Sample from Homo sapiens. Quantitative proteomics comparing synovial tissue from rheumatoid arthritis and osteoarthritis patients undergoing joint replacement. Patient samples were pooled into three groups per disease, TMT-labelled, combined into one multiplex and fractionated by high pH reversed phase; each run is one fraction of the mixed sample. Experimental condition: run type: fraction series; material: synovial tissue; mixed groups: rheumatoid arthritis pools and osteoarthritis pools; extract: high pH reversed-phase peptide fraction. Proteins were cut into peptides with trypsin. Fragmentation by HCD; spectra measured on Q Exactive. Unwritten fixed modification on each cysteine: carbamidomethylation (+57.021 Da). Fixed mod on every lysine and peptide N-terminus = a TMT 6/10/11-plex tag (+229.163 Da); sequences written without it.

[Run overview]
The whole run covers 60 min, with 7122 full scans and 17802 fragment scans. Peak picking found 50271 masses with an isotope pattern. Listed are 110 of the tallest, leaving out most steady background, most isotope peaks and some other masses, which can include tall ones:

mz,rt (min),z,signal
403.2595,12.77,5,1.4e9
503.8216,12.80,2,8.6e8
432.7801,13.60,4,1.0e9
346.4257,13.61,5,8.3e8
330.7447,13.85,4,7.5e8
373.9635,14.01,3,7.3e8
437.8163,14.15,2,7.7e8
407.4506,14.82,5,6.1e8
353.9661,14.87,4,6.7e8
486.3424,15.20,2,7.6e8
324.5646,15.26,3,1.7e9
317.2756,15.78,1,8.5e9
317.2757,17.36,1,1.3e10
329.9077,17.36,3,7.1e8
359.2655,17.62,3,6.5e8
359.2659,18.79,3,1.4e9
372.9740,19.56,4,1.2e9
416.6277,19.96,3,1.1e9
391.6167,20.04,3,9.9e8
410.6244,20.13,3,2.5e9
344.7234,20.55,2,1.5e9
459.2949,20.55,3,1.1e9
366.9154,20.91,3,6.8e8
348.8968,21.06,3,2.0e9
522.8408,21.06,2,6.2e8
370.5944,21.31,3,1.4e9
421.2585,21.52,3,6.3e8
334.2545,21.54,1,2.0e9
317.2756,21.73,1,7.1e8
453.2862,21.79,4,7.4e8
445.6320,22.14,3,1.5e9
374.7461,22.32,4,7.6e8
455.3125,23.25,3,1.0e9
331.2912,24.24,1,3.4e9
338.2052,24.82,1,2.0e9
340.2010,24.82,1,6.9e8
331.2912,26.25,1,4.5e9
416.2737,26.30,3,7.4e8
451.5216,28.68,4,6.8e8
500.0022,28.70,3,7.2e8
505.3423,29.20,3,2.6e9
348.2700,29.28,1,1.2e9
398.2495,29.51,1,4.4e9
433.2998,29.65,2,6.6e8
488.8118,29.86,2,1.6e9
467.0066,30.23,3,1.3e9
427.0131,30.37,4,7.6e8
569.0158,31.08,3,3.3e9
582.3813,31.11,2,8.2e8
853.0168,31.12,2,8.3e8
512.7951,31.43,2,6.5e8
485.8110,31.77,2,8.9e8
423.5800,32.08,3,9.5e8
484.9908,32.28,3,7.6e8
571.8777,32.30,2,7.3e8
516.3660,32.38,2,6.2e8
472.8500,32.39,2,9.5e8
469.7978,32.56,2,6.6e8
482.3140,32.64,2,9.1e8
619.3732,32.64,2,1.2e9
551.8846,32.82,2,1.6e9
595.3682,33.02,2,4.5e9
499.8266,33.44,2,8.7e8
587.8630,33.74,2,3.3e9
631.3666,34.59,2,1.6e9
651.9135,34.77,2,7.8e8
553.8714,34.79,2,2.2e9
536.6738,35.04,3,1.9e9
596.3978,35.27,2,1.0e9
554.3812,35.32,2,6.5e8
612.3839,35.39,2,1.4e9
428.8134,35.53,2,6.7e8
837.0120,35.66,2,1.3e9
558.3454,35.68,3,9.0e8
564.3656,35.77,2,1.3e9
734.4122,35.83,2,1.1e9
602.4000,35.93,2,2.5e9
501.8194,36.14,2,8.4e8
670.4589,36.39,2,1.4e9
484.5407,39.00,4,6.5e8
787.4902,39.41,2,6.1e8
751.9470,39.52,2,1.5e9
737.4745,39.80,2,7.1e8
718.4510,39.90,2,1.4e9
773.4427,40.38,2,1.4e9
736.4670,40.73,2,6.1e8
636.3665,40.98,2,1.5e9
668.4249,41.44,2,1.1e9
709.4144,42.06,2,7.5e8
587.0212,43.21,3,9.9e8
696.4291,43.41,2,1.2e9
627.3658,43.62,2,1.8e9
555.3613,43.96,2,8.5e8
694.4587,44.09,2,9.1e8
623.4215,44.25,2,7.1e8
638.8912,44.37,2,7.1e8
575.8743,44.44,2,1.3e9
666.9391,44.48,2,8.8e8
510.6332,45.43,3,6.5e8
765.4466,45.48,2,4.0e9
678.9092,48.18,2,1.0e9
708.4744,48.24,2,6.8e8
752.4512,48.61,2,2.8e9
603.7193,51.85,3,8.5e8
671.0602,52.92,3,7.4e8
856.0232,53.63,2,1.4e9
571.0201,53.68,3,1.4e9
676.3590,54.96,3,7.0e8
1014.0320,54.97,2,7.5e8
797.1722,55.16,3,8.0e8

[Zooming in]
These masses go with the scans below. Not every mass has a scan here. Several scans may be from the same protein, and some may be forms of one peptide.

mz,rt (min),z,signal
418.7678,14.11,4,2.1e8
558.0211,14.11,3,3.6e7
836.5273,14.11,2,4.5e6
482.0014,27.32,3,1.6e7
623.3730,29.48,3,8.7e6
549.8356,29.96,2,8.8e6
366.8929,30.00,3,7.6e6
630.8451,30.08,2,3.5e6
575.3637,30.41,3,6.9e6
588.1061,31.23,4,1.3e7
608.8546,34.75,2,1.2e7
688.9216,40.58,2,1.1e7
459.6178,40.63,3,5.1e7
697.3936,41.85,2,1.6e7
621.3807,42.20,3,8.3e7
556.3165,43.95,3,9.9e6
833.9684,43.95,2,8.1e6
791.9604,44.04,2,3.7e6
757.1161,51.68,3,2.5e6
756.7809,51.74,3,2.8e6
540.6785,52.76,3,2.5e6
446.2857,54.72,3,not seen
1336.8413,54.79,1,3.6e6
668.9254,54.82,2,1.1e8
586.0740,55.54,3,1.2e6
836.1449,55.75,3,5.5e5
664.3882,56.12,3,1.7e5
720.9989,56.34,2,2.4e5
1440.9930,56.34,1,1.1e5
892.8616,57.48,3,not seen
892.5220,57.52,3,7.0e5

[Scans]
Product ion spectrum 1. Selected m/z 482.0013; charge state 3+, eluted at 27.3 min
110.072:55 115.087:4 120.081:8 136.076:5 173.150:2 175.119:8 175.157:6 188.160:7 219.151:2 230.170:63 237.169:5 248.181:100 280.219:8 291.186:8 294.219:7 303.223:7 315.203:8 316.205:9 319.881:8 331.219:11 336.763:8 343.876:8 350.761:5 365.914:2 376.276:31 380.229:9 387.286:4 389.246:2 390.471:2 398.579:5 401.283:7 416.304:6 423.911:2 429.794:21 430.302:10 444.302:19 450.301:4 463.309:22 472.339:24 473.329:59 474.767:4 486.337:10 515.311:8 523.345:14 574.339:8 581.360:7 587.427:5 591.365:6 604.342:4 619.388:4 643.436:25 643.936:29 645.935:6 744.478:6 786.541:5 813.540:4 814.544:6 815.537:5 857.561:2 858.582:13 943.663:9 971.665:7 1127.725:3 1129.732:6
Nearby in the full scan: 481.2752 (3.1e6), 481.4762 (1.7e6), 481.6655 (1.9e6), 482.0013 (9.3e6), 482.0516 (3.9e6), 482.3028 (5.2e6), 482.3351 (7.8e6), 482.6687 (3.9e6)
Ion assignments: -
Potential peptides: none found

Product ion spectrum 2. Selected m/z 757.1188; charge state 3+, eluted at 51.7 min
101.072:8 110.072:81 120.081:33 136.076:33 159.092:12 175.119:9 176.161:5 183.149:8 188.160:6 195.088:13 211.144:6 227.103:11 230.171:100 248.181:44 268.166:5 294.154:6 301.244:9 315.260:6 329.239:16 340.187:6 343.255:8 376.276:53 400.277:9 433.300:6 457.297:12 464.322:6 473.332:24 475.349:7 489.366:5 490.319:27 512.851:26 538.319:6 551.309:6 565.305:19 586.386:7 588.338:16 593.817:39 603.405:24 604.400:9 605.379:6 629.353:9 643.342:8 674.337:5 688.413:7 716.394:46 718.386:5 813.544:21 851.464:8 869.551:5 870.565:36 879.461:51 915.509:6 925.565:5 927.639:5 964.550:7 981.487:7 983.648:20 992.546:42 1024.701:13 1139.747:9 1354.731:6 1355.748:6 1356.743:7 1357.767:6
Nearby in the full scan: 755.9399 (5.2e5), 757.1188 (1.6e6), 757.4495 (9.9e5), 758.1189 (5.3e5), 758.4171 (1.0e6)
Ion assignments: 376.276 = y1 | 490.319 = y2 | 603.405 = y3 | 813.544 = y5 | 870.565 = y6 | 983.648 = y7 | 1139.747 = y9 | 329.239 = b1 | 400.277 = b2 | 457.297 = b3 | 588.338 = b4 | 716.394 = b5 | 879.461 = b6 | 992.546 = b7 | 565.305 = b8^2 | 593.817 = b9^2 | 301.244 = a1 | 851.464 = a6 | 964.550 = a7 | 183.149 = internal PI-CO | 195.088 = internal HG | 211.144 = internal PI | 268.166 = internal LGP | 294.154 = internal HGV | 101.072 = Imm-Q | 110.072 = Imm-H | 136.076 = Imm-Y | 230.171 = tag ion
Potential peptides:
1) VAGMQYLHGVLGPIINK as its M+1 isotope: 99%
From: Ras GTPase-activating protein 4 (RASA4, O43374) (or a close relative)

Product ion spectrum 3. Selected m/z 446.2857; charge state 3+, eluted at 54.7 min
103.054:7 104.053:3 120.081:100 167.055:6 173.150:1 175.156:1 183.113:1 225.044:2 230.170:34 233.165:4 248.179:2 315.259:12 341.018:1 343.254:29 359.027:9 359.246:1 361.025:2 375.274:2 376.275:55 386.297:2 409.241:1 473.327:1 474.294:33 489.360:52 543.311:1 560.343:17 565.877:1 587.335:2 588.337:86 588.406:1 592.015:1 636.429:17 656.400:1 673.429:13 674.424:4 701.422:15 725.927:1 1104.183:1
Ion assignments: 376.275 = y1 | 489.360 = y2 | 636.429 = y3 | 343.254 = b1 | 474.294 = b2 | 588.337 = b3 | 701.422 = b4 | 359.246 = y1-NH3 | 315.259 = a1 | 560.343 = a3 | 673.429 = a4 | 104.053 = Imm-M | 120.081 = Imm-F | 230.170 = tag ion
Potential peptides:
1) LMNIFLK: 98%
From: Complement C3 (C3, P01024)

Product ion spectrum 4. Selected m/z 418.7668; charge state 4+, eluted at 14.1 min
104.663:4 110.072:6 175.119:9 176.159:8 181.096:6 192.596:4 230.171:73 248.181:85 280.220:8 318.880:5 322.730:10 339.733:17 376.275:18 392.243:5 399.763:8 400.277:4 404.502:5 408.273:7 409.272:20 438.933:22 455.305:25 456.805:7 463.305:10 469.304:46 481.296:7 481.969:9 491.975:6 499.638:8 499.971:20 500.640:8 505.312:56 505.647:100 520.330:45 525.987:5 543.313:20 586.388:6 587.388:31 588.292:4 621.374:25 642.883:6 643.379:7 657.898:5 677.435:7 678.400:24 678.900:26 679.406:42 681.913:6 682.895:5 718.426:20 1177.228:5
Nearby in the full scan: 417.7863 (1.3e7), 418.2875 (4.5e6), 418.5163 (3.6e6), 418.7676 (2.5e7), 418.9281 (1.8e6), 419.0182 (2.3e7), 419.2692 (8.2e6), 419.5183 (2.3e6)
Ion assignments: 376.275 = y1 | 463.305 = y2 | 520.330 = y3 | 621.374 = y4 | 718.426 = y5 | 543.313 = y9^2 | 322.730 = b2^2 | 399.763 = b4^2 | 318.880 = b5^3 | 469.304 = b5-NH3^2 | 230.171 = tag ion
Potential peptides:
1) KGPGRPTGSK: 98%
From: High mobility group protein B2 (HMGB2, P26583)

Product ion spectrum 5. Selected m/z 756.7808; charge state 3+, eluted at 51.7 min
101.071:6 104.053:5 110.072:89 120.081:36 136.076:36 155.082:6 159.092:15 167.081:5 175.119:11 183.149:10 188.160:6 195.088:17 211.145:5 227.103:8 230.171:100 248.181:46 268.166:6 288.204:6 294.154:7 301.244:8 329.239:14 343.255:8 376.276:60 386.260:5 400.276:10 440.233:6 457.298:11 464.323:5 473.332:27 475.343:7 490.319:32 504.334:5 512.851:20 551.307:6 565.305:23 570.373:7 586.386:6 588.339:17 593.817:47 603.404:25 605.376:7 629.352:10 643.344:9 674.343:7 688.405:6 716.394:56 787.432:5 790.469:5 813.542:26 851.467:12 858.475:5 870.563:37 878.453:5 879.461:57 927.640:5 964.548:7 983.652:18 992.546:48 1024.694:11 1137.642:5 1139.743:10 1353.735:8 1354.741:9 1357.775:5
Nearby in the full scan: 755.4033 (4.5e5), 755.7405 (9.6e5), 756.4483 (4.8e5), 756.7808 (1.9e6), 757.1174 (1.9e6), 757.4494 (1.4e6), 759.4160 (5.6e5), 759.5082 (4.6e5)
Ion assignments: 376.276 = y1 | 490.319 = y2 | 603.404 = y3 | 813.542 = y5 | 870.563 = y6 | 983.652 = y7 | 1139.743 = y9 | 570.373 = y9^2 | 329.239 = b1 | 400.276 = b2 | 457.298 = b3 | 588.339 = b4 | 716.394 = b5 | 879.461 = b6 | 992.546 = b7 | 565.305 = b8^2 | 593.817 = b9^2 | 643.344 = b10^2 | 301.244 = a1 | 688.405 = a5 | 851.467 = a6 | 964.548 = a7 | 155.082 = internal GP | 183.149 = internal PI-CO | 195.088 = internal HG | 211.145 = internal PI | 268.166 = internal LGP | 294.154 = internal HGV | 101.071 = Imm-Q | 104.053 = Imm-M | 110.072 = Imm-H | 136.076 = Imm-Y | 230.171 = tag ion
Potential peptides:
1) VAGMQYLHGVLGPIINK: 99%
From: Ras GTPase-activating protein 4 (RASA4, O43374) (or a close relative)

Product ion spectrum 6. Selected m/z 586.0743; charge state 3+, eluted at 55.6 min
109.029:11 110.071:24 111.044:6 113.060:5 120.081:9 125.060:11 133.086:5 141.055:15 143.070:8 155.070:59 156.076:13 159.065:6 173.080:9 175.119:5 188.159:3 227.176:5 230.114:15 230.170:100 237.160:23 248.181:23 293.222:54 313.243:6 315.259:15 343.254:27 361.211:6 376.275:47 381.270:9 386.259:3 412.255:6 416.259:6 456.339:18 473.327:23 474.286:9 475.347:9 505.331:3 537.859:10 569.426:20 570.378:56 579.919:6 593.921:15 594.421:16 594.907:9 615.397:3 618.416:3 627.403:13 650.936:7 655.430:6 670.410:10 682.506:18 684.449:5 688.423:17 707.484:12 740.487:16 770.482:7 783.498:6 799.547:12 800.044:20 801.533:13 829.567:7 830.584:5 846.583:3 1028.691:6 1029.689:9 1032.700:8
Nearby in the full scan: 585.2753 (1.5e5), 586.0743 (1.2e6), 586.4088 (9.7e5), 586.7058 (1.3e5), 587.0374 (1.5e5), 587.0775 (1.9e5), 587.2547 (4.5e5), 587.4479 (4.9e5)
Ion assignments: 376.275 = y1 | 473.327 = y2 | 570.378 = y3 | 537.859 = y5^2 | 650.936 = y7^2 | 707.484 = y8^2 | 343.254 = b1 | 456.339 = b2 | 569.426 = b3 | 682.506 = b4 | 829.567 = b5 | 593.921 = b6^2 | 315.259 = a1 | 618.416 = internal LFK | 120.081 = Imm-F | 230.170 = tag ion | 594.421 = b6^2+i
Potential peptides:
1) ILLLFKPPK: 99%
From: Band 3 anion transport protein (SLC4A1, P02730)

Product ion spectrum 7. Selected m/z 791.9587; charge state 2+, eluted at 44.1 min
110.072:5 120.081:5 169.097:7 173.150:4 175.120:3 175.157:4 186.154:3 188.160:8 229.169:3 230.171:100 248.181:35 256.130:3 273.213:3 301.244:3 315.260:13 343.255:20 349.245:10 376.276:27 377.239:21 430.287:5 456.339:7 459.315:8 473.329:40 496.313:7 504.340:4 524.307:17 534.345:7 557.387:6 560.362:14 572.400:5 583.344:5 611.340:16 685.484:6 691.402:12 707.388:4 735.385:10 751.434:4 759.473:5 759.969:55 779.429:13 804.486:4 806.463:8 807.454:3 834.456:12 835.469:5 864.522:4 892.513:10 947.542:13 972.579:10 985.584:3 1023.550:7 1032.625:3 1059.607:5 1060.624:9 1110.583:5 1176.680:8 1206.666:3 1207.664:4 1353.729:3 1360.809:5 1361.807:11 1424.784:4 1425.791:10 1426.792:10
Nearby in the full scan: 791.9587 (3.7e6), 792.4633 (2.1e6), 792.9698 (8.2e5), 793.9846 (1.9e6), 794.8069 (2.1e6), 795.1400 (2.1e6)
Ion assignments: 376.276 = y1 | 473.329 = y2 | 560.362 = y3 | 691.402 = y4 | 804.486 = y5 | 972.579 = y7 | 1059.607 = y8 | 1206.666 = y9 | 377.239 = b1 | 524.307 = b2 | 611.340 = b3 | 779.429 = b5 | 892.513 = b6 | 1023.550 = b7 | 1110.583 = b8 | 349.245 = a1 | 496.313 = a2 | 583.344 = a3 | 751.434 = a5 | 864.522 = a6 | 256.130 = internal SPA | 120.081 = Imm-F | 230.171 = tag ion | 1207.664 = y9+i
Potential peptides:
1) FFSPAIMSPK: 99%
From: Ras GTPase-activating protein 4 (RASA4, O43374) (or a close relative)

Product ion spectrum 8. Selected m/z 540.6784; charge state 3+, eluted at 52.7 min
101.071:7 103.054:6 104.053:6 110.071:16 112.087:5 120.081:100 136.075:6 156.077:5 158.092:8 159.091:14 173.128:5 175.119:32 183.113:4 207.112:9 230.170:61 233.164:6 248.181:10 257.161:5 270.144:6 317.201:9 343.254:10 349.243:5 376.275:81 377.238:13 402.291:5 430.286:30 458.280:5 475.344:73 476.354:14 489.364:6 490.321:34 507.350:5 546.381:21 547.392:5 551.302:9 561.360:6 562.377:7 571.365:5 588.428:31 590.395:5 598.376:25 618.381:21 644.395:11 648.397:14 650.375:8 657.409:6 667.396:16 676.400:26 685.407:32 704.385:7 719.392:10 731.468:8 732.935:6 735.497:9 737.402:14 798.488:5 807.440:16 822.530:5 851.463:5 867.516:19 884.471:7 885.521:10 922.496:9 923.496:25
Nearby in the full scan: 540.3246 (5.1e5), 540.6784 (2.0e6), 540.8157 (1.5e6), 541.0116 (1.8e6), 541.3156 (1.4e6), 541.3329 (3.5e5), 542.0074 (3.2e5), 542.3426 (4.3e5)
Ion assignments: 376.275 = y1 | 475.344 = y2 | 588.428 = y3 | 735.497 = y4 | 822.530 = y5 | 317.201 = b1 | 430.286 = b2 | 598.376 = b4 | 685.407 = b5 | 798.488 = b6 | 885.521 = b7 | 667.396 = b5-H2O | 867.516 = b7-H2O | 402.291 = a2 | 657.409 = a5 | 120.081 = Imm-F | 230.170 = tag ion
Potential peptides:
1) SLPASLSFLVK: 99%
From: Protein scribble homolog (SCRIB, Q14160)

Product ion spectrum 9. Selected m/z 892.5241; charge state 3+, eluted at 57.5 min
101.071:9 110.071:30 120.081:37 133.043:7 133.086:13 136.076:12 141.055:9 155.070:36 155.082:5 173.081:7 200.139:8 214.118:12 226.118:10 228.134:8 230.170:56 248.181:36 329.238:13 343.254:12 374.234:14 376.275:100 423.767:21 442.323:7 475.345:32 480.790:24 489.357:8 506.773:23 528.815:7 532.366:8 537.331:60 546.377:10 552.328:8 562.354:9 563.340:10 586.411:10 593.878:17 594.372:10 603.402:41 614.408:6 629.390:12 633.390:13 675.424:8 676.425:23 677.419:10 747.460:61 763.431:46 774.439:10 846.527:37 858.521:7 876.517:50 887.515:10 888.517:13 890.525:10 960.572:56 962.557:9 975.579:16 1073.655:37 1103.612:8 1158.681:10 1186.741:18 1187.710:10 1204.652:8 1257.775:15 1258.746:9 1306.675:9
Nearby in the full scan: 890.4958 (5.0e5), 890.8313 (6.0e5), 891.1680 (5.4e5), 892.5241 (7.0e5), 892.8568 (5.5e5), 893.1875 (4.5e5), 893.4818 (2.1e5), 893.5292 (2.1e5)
Ion assignments: 376.275 = y1 | 475.345 = y2 | 546.377 = y3 | 603.402 = y4 | 763.431 = y5 | 876.517 = y6 | 975.579 = y7 | 552.328 = y8^2 | 329.238 = b1 | 563.340 = b3 | 676.425 = b4 | 747.460 = b5 | 846.527 = b6 | 960.572 = b7 | 1073.655 = b8 | 1186.741 = b9 | 1257.775 = b10 | 200.139 = internal NL-CO | 214.118 = internal VN | 228.134 = internal NL | 101.071 = Imm-Q | 120.081 = Imm-F | 133.043 = Imm-C(cam) | 230.170 = tag ion
Potential peptides:
1) VFSLAVNLIAIDSQVLCGAVK: 99%
From: Complement C3 (C3, P01024)

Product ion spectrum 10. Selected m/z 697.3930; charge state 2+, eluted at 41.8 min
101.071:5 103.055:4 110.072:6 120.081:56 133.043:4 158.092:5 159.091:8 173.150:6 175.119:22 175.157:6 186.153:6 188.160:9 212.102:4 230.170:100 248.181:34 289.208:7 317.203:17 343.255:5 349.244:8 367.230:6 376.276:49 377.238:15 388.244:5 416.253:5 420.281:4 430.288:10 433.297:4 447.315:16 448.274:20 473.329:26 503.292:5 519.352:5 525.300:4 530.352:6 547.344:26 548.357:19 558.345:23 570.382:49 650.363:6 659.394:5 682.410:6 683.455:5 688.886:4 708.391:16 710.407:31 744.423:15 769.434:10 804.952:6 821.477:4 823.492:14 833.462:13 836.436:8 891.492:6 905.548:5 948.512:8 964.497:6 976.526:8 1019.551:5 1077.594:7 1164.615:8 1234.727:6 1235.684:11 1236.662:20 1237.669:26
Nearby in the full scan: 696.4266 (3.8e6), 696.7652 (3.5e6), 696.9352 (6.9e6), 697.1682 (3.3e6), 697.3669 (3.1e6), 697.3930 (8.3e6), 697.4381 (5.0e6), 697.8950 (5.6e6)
Ion assignments: 175.119 = y1 | 503.292 = y5 | 650.363 = y6 | 836.436 = y7 | 964.497 = y8 | 1077.594 = y9 | 317.203 = b1 | 430.288 = b2 | 558.345 = b3 | 744.423 = b4 | 891.492 = b5 | 948.512 = b6 | 1019.551 = b7 | 158.092 = y1-NH3 | 289.208 = a1 | 530.352 = a3 | 688.886 = p-NH3^2 | 101.071 = Imm-Q | 120.081 = Imm-F | 159.091 = Imm-W | 230.170 = tag ion
Potential peptides:
1) SLQWFGATVR: 99%
From: Integrin alpha-5 (ITGA5, P08648)
Probably mixed in: FAVYLPPK, 2+, precursor 696.94. Ions: 376.276 = y1 | 448.274 = b2 | 473.329 = y2 | 547.344 = b3 | 570.382 = y3 | 710.407 = b4 | 823.492 = b5

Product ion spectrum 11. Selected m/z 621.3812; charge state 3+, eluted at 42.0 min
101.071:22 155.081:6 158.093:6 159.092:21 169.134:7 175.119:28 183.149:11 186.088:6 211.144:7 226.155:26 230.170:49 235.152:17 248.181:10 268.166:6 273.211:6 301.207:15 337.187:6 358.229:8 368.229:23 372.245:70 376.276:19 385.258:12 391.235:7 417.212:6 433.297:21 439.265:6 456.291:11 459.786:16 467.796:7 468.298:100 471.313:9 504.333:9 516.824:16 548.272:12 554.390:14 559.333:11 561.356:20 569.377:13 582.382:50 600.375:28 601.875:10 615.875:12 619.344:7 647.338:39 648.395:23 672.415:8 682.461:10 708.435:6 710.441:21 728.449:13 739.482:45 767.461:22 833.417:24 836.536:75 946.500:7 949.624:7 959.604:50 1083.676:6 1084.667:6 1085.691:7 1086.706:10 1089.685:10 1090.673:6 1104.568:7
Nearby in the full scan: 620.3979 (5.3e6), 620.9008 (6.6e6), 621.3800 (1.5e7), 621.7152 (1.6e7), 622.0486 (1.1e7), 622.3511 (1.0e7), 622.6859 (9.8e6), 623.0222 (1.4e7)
Ion assignments: -
Potential peptides: unknown

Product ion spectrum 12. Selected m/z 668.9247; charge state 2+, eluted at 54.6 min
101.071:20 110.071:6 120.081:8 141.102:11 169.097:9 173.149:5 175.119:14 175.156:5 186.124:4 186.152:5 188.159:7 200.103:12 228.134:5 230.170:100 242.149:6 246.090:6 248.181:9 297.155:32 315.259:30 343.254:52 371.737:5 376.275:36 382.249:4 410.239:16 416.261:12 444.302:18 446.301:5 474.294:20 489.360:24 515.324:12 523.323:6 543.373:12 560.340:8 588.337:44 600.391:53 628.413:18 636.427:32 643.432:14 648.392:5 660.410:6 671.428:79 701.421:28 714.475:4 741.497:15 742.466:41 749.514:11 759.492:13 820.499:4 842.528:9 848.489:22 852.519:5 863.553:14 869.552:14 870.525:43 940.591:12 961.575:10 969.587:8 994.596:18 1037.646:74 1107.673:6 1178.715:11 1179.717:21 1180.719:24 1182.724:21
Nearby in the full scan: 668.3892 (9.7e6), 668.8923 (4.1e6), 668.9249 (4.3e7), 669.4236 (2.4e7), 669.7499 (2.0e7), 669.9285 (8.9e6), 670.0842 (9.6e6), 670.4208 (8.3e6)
Same neutral mass as scan 3, at another charge and at about the same time. Recurring here: scan 3's b1, b2, b3, b4, y1, y2 and y3.
Ion assignments: 376.275 = y1 | 489.360 = y2 | 636.427 = y3 | 749.514 = y4 | 863.553 = y5 | 994.596 = y6 | 343.254 = b1 | 474.294 = b2 | 588.337 = b3 | 701.421 = b4 | 848.489 = b5 | 961.575 = b6 | 315.259 = a1 | 446.301 = a2 | 560.340 = a3 | 820.499 = a5 | 660.410 = p-NH3^2 | 120.081 = Imm-F | 230.170 = tag ion
Potential peptides:
1) LMNIFLK: 99%
From: Complement C3 (C3, P01024)

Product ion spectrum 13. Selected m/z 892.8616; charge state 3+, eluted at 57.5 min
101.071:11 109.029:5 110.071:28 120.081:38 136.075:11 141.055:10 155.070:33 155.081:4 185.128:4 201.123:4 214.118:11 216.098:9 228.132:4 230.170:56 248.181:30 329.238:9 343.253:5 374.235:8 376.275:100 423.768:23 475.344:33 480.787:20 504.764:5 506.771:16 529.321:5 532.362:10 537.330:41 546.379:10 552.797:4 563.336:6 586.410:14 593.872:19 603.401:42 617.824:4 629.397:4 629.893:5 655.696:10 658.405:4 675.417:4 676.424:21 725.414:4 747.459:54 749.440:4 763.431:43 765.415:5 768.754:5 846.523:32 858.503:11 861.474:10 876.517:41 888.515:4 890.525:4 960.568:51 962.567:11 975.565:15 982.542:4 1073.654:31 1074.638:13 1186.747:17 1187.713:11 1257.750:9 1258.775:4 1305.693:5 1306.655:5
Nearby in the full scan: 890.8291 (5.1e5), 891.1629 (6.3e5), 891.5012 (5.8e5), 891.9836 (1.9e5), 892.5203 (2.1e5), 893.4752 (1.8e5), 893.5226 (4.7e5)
Ion assignments: 376.275 = y1 | 475.344 = y2 | 546.379 = y3 | 603.401 = y4 | 763.431 = y5 | 876.517 = y6 | 1305.693 = y10 | 858.503 = y14^2 | 329.238 = b1 | 563.336 = b3 | 676.424 = b4 | 747.459 = b5 | 846.523 = b6 | 960.568 = b7 | 1073.654 = b8 | 1186.747 = b9 | 658.405 = b4-H2O | 185.128 = internal LA | 201.123 = internal SL | 214.118 = internal VN | 216.098 = internal SQ | 228.132 = internal NL | 101.071 = Imm-Q | 120.081 = Imm-F | 230.170 = tag ion
Potential peptides:
1) VFSLAVNLIAIDSQVLCGAVK as its M+1 isotope: 99%
From: Complement C3 (C3, P01024)

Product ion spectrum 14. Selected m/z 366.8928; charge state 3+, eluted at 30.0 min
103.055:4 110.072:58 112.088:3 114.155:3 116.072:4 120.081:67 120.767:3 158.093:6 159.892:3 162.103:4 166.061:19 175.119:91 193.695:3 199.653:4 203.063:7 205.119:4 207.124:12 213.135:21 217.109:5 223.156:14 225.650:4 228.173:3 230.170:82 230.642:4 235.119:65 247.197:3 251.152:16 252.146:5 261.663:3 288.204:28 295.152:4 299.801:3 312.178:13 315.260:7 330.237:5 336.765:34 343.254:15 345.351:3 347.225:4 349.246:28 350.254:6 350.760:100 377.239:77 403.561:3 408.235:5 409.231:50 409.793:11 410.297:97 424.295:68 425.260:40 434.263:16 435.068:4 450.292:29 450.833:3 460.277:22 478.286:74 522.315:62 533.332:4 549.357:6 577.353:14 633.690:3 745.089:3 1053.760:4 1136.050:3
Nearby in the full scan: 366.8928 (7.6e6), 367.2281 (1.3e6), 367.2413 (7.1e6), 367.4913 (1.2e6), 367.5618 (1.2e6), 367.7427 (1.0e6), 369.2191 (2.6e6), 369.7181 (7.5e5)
Ion assignments: 175.119 = y1 | 288.204 = y2 | 425.260 = y3 | 213.135 = y3^2 | 522.315 = y4 | 261.663 = y4^2 | 377.239 = b1 | 478.286 = b2 | 577.353 = b3 | 158.093 = y1-NH3 | 408.235 = y3-NH3 | 460.277 = b2-H2O | 349.246 = a1 | 450.292 = a2 | 549.357 = a3 | 207.124 = internal PH-CO | 223.156 = internal HL-CO | 235.119 = internal PH | 251.152 = internal HL | 110.072 = Imm-H | 112.088 = Imm-R-NH3 | 120.081 = Imm-F | 230.170 = tag ion
Potential peptides:
1) FTVPHLR: 99%
From: Integrin alpha-5 (ITGA5, P08648)

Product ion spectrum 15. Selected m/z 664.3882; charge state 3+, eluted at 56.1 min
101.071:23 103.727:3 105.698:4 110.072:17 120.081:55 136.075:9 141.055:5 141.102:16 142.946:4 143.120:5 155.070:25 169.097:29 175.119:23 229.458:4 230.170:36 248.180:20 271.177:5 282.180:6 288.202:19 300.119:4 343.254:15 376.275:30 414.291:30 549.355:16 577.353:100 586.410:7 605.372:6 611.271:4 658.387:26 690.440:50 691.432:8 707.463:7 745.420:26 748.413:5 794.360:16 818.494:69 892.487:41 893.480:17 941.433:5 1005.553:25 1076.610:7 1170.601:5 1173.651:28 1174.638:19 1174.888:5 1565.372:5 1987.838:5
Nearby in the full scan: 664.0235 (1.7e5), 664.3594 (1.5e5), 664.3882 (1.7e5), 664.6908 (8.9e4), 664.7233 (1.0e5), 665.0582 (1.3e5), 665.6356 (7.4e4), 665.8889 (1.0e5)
Ion assignments: 175.119 = y1 | 288.202 = y2 | 658.387 = y6 | 745.420 = y7 | 892.487 = y8 | 1076.610 = y10 | 1173.651 = y11 | 343.254 = b1 | 414.291 = b2 | 577.353 = b3 | 690.440 = b4 | 818.494 = b5 | 271.177 = y2-NH3 | 549.355 = a3 | 141.102 = internal PA-CO | 169.097 = internal PA | 282.180 = internal PAL | 101.071 = Imm-Q | 120.081 = Imm-F | 136.075 = Imm-Y | 230.170 = tag ion
Potential peptides:
1) LAYLQPALFSGLAELR: 99%
From: Insulin-like growth factor-binding protein complex acid labile subunit (IGFALS, P35858)

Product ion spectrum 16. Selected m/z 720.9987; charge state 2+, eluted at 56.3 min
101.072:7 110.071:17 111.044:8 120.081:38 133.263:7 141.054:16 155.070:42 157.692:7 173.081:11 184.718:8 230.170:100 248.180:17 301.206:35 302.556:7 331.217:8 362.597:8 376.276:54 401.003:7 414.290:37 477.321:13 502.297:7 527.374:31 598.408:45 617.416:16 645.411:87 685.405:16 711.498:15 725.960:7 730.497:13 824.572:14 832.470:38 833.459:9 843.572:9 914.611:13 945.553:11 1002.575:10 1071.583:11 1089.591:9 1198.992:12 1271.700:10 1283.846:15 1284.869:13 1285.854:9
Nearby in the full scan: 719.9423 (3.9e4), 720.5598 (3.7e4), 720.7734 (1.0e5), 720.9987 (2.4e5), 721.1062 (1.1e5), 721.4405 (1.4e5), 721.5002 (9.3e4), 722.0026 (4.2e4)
Ion assignments: 376.276 = y1 | 617.416 = y3 | 730.497 = y4 | 843.572 = y5 | 914.611 = y6 | 301.206 = b1 | 414.290 = b2 | 527.374 = b3 | 598.408 = b4 | 711.498 = b5 | 824.572 = b6 | 101.072 = Imm-Q | 230.170 = tag ion
Potential peptides:
1) ALLALLQLK: 99%
From: Complement C3 (C3, P01024)

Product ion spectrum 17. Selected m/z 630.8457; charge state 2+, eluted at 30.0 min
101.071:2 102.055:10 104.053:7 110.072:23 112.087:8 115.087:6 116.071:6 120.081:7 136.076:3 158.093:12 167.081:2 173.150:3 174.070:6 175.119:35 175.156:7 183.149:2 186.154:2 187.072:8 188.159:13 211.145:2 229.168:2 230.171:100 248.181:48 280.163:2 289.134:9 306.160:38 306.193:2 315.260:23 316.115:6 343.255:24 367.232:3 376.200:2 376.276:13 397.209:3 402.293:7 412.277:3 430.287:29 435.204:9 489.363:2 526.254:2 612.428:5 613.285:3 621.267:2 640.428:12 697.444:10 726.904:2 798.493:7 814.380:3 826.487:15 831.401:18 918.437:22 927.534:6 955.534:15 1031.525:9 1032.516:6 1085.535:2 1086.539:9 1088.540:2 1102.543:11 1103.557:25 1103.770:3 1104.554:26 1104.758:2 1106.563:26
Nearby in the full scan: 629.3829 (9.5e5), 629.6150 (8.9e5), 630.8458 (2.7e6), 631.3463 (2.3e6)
Ion assignments: 175.119 = y1 | 306.160 = y2 | 435.204 = y3 | 621.267 = y5 | 831.401 = y7 | 918.437 = y8 | 343.255 = b1 | 430.287 = b2 | 640.428 = b4 | 697.444 = b5 | 826.487 = b6 | 955.534 = b7 | 158.093 = y1-NH3 | 289.134 = y2-NH3 | 814.380 = y7-NH3 | 412.277 = b2-H2O | 315.260 = a1 | 402.293 = a2 | 612.428 = a4 | 798.493 = a6 | 927.534 = a7 | 316.115 = internal GEE | 397.209 = internal PLGE | 526.254 = internal PLGEE | 102.055 = Imm-E | 104.053 = Imm-M | 112.087 = Imm-R-NH3 | 230.171 = tag ion
Potential peptides:
1) LSPLGEEMR: 99%
From: Apolipoprotein A-I (APOA1, P02647)

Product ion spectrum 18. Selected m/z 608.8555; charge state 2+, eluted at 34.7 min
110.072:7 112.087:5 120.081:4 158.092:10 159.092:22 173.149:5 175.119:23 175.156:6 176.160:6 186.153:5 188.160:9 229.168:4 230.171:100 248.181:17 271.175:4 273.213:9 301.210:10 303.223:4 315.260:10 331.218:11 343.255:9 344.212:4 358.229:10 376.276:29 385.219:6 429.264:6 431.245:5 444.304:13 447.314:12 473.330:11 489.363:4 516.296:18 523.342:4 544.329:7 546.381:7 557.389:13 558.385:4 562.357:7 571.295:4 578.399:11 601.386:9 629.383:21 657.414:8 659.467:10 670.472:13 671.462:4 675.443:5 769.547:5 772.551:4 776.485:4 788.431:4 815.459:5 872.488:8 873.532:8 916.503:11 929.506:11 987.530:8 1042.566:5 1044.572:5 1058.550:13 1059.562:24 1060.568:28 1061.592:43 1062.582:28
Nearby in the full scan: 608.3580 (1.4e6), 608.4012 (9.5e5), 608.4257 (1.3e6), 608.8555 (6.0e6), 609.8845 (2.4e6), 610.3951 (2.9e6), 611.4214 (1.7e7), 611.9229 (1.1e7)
Ion assignments: 175.119 = y1 | 788.431 = y7 | 916.503 = y9 | 301.210 = b1 | 358.229 = b2 | 429.264 = b3 | 516.296 = b4 | 629.383 = b5 | 815.459 = b6 | 872.488 = b7 | 929.506 = b8 | 158.092 = y1-NH3 | 271.175 = y2-NH3 | 385.219 = y4-NH3 | 571.295 = y5-NH3 | 273.213 = a1 | 601.386 = a5 | 112.087 = Imm-R-NH3 | 159.092 = Imm-W | 230.171 = tag ion
Potential peptides:
1) AGASLWGGLR: 99%
From: Integrin alpha-5 (ITGA5, P08648)

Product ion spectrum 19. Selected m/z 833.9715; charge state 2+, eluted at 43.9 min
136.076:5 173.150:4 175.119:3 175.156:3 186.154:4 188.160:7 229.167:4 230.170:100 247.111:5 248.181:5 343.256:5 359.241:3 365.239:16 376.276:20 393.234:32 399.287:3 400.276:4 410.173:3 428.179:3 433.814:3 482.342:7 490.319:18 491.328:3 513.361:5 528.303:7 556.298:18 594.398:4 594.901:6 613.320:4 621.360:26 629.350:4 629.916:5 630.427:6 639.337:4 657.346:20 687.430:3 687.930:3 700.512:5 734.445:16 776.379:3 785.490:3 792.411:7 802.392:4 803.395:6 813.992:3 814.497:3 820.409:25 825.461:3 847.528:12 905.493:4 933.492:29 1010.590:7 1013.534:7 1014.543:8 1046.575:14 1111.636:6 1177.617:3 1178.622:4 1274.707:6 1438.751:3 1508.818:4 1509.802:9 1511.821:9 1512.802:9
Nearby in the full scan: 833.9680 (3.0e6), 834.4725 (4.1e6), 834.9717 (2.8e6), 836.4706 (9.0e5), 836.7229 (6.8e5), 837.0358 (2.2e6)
Ion assignments: 376.276 = y1 | 490.319 = y2 | 621.360 = y3 | 734.445 = y4 | 847.528 = y5 | 1010.590 = y6 | 1111.636 = y7 | 1274.707 = y8 | 393.234 = b1 | 556.298 = b2 | 657.346 = b3 | 820.409 = b4 | 933.492 = b5 | 1046.575 = b6 | 1177.617 = b7 | 639.337 = b3-H2O | 802.392 = b4-H2O | 365.239 = a1 | 528.303 = a2 | 629.350 = a3 | 792.411 = a4 | 905.493 = a5 | 825.461 = p-NH3^2 | 410.173 = internal YTY-H2O | 428.179 = internal YTY | 136.076 = Imm-Y | 230.170 = tag ion | 1178.622 = b7+i
Potential peptides:
1) YYTYLIMNK: 99%
From: Complement C3 (C3, P01024)

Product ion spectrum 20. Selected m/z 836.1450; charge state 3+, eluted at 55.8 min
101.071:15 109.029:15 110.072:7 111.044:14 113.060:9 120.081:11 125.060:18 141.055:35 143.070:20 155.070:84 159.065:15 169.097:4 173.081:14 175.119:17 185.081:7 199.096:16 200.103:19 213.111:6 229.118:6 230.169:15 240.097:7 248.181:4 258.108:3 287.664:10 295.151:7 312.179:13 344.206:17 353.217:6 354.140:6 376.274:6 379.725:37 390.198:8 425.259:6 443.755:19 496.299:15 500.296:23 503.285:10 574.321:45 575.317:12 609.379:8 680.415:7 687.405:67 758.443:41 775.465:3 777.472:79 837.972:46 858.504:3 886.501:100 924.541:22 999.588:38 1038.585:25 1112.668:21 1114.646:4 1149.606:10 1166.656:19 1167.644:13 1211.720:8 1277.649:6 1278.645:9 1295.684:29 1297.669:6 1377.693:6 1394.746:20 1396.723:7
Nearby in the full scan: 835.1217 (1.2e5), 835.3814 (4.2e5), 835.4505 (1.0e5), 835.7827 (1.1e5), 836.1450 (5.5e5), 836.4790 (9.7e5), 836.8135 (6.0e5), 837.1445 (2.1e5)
Ion assignments: 175.119 = y1 | 312.179 = y2 | 425.259 = y3 | 496.299 = y4 | 609.379 = y5 | 680.415 = y6 | 777.472 = y7 | 924.541 = y8 | 1038.585 = y9 | 1295.684 = y11 | 1394.746 = y12 | 390.198 = b1 | 503.285 = b2 | 574.321 = b3 | 687.405 = b4 | 758.443 = b5 | 886.501 = b6 | 999.588 = b7 | 1112.668 = b8 | 295.151 = y2-NH3 | 1149.606 = y10-NH3 | 575.317 = y10-NH3^2 | 858.504 = a6 | 169.097 = internal PA | 200.103 = internal AQ | 229.118 = internal VE | 240.097 = internal EQ-H2O | 258.108 = internal EQ | 353.217 = internal PAIA | 101.071 = Imm-Q | 110.072 = Imm-H | 120.081 = Imm-F | 230.169 = tag ion
Potential peptides:
1) CIALAQLLVEQNFPAIAIHR: 99%
From: Spliceosome RNA helicase DDX39B (DDX39B, Q13838)

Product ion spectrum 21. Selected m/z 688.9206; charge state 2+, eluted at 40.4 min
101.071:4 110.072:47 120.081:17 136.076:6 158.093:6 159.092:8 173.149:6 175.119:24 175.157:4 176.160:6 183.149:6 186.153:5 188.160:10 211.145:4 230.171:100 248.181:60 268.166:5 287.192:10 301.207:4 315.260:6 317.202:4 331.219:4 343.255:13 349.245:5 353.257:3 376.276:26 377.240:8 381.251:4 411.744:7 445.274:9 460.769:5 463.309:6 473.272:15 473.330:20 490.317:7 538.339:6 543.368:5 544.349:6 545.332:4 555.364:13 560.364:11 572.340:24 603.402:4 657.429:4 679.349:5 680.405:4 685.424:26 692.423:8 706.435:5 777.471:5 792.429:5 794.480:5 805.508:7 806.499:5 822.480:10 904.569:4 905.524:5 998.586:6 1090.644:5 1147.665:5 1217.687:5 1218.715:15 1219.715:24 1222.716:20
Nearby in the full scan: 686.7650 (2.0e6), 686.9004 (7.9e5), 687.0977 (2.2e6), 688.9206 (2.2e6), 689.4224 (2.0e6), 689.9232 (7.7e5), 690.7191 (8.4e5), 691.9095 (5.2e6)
Ion assignments: 175.119 = y1 | 555.364 = y5 | 692.423 = y6 | 805.508 = y7 | 904.569 = y8 | 1090.644 = y9 | 287.192 = b1 | 473.272 = b2 | 572.340 = b3 | 685.424 = b4 | 822.480 = b5 | 411.744 = b5^2 | 545.332 = b8^2 | 158.093 = y1-NH3 | 538.339 = y5-NH3 | 445.274 = a2 | 544.349 = a3 | 657.429 = a4 | 680.405 = p-NH3^2 | 268.166 = internal PLG | 381.251 = internal PLGL | 110.072 = Imm-H | 159.092 = Imm-W | 230.171 = tag ion
Potential peptides:
1) GWVIHPLGLR: 99%
From: Band 3 anion transport protein (SLC4A1, P02730)
Probably mixed in: SLIYAASSLQSGVPSK, 3+, precursor 689.41. Ions: 376.276 = y1 | 463.309 = y2 | 543.368 = b3 | 560.364 = y3 | 706.435 = b4 | 777.471 = b5

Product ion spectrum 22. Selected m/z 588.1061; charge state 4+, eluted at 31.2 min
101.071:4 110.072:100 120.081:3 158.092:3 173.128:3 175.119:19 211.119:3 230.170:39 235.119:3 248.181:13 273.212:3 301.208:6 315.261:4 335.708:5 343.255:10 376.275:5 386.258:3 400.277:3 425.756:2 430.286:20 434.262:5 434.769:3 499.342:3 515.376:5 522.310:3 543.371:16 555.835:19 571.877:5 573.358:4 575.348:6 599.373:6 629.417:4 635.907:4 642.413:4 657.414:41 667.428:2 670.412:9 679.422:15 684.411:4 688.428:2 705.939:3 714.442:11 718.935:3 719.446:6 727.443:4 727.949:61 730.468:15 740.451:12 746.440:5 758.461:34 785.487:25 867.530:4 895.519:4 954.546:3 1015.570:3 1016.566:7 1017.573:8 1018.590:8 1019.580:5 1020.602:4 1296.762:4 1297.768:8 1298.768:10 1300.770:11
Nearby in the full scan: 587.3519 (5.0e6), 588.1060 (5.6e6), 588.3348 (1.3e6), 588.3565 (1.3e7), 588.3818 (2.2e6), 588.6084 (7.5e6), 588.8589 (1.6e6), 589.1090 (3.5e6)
Ion assignments: 175.119 = y1 | 575.348 = y5 | 785.487 = y7 | 571.877 = y8^2 | 635.907 = y9^2 | 679.422 = y10^2 | 727.949 = y11^2 | 343.255 = b1 | 430.286 = b2 | 543.371 = b3 | 657.414 = b4 | 758.461 = b5 | 895.519 = b6 | 522.310 = b10^3 | 158.092 = y1-NH3 | 740.451 = b5-H2O | 315.261 = a1 | 515.376 = a3 | 629.417 = a4 | 730.468 = a5 | 867.530 = a6 | 235.119 = internal HP | 573.358 = internal SQK | 670.412 = internal PSQK | 101.071 = Imm-Q | 110.072 = Imm-H | 230.170 = tag ion
Potential peptides:
1) LSINTHPSQKPLSITVR: 99%
From: Complement C3 (C3, P01024)

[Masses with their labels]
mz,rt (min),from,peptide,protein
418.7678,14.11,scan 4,KGPGRPTGSK,HMGB2
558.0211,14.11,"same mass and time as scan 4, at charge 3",KGPGRPTGSK,HMGB2
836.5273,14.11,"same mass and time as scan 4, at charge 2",KGPGRPTGSK,HMGB2
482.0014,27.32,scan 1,no label,-
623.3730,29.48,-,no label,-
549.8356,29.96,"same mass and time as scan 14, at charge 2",FTVPHLR,ITGA5
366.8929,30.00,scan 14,FTVPHLR,ITGA5
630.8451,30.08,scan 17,LSPLGEEMR,APOA1
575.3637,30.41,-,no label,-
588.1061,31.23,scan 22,LSINTHPSQKPLSITVR,C3
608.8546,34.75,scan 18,AGASLWGGLR,ITGA5
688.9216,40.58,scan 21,GWVIHPLGLR,SLC4A1
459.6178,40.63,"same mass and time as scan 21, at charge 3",GWVIHPLGLR,SLC4A1
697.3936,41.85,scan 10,SLQWFGATVR,ITGA5
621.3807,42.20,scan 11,no label,-
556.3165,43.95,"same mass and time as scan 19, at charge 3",YYTYLIMNK,C3
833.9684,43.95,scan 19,YYTYLIMNK,C3
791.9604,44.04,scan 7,FFSPAIMSPK,RASA4 (or a close relative)
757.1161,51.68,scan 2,VAGMQYLHGVLGPIINK as its M+1 isotope,RASA4 (or a close relative)
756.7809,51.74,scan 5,VAGMQYLHGVLGPIINK,RASA4 (or a close relative)
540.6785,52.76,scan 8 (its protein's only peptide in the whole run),SLPASLSFLVK,SCRIB (rests on one peptide)
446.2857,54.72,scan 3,LMNIFLK,C3
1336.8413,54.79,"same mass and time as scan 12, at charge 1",LMNIFLK,C3
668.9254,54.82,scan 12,LMNIFLK,C3
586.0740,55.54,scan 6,ILLLFKPPK,SLC4A1
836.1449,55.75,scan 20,CIALAQLLVEQNFPAIAIHR,DDX39B
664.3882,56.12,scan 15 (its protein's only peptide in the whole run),LAYLQPALFSGLAELR,IGFALS (rests on one peptide)
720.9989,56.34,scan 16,ALLALLQLK,C3
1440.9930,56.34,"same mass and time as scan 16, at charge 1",ALLALLQLK,C3
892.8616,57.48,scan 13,VFSLAVNLIAIDSQVLCGAVK as its M+1 isotope,C3
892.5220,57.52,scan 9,VFSLAVNLIAIDSQVLCGAVK,C3

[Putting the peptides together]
- Scans 2, 5 and 7: 2 peptides of Ras GTPase-activating protein 4 (RASA4, O43374). These scans cover residues 358-374 and 474-483 of its 803 residues. Each could also come from a close relative.
- Scans 3, 9, 12, 13, 16, 19 and 22: 5 peptides of Complement C3 (C3, P01024). These scans cover residues 409-425, 489-497, 790-796, 1085-1105 and 1236-1244 of its 1663 residues.
- Scans 6 and 21: 2 peptides of Band 3 anion transport protein (SLC4A1, P02730). These scans cover residues 647-656 and 809-817 of its 911 residues.
- Scans 10, 14 and 18: 3 peptides of Integrin alpha-5 (ITGA5, P08648). These scans cover residues 138-147 and 739-755 of its 1049 residues.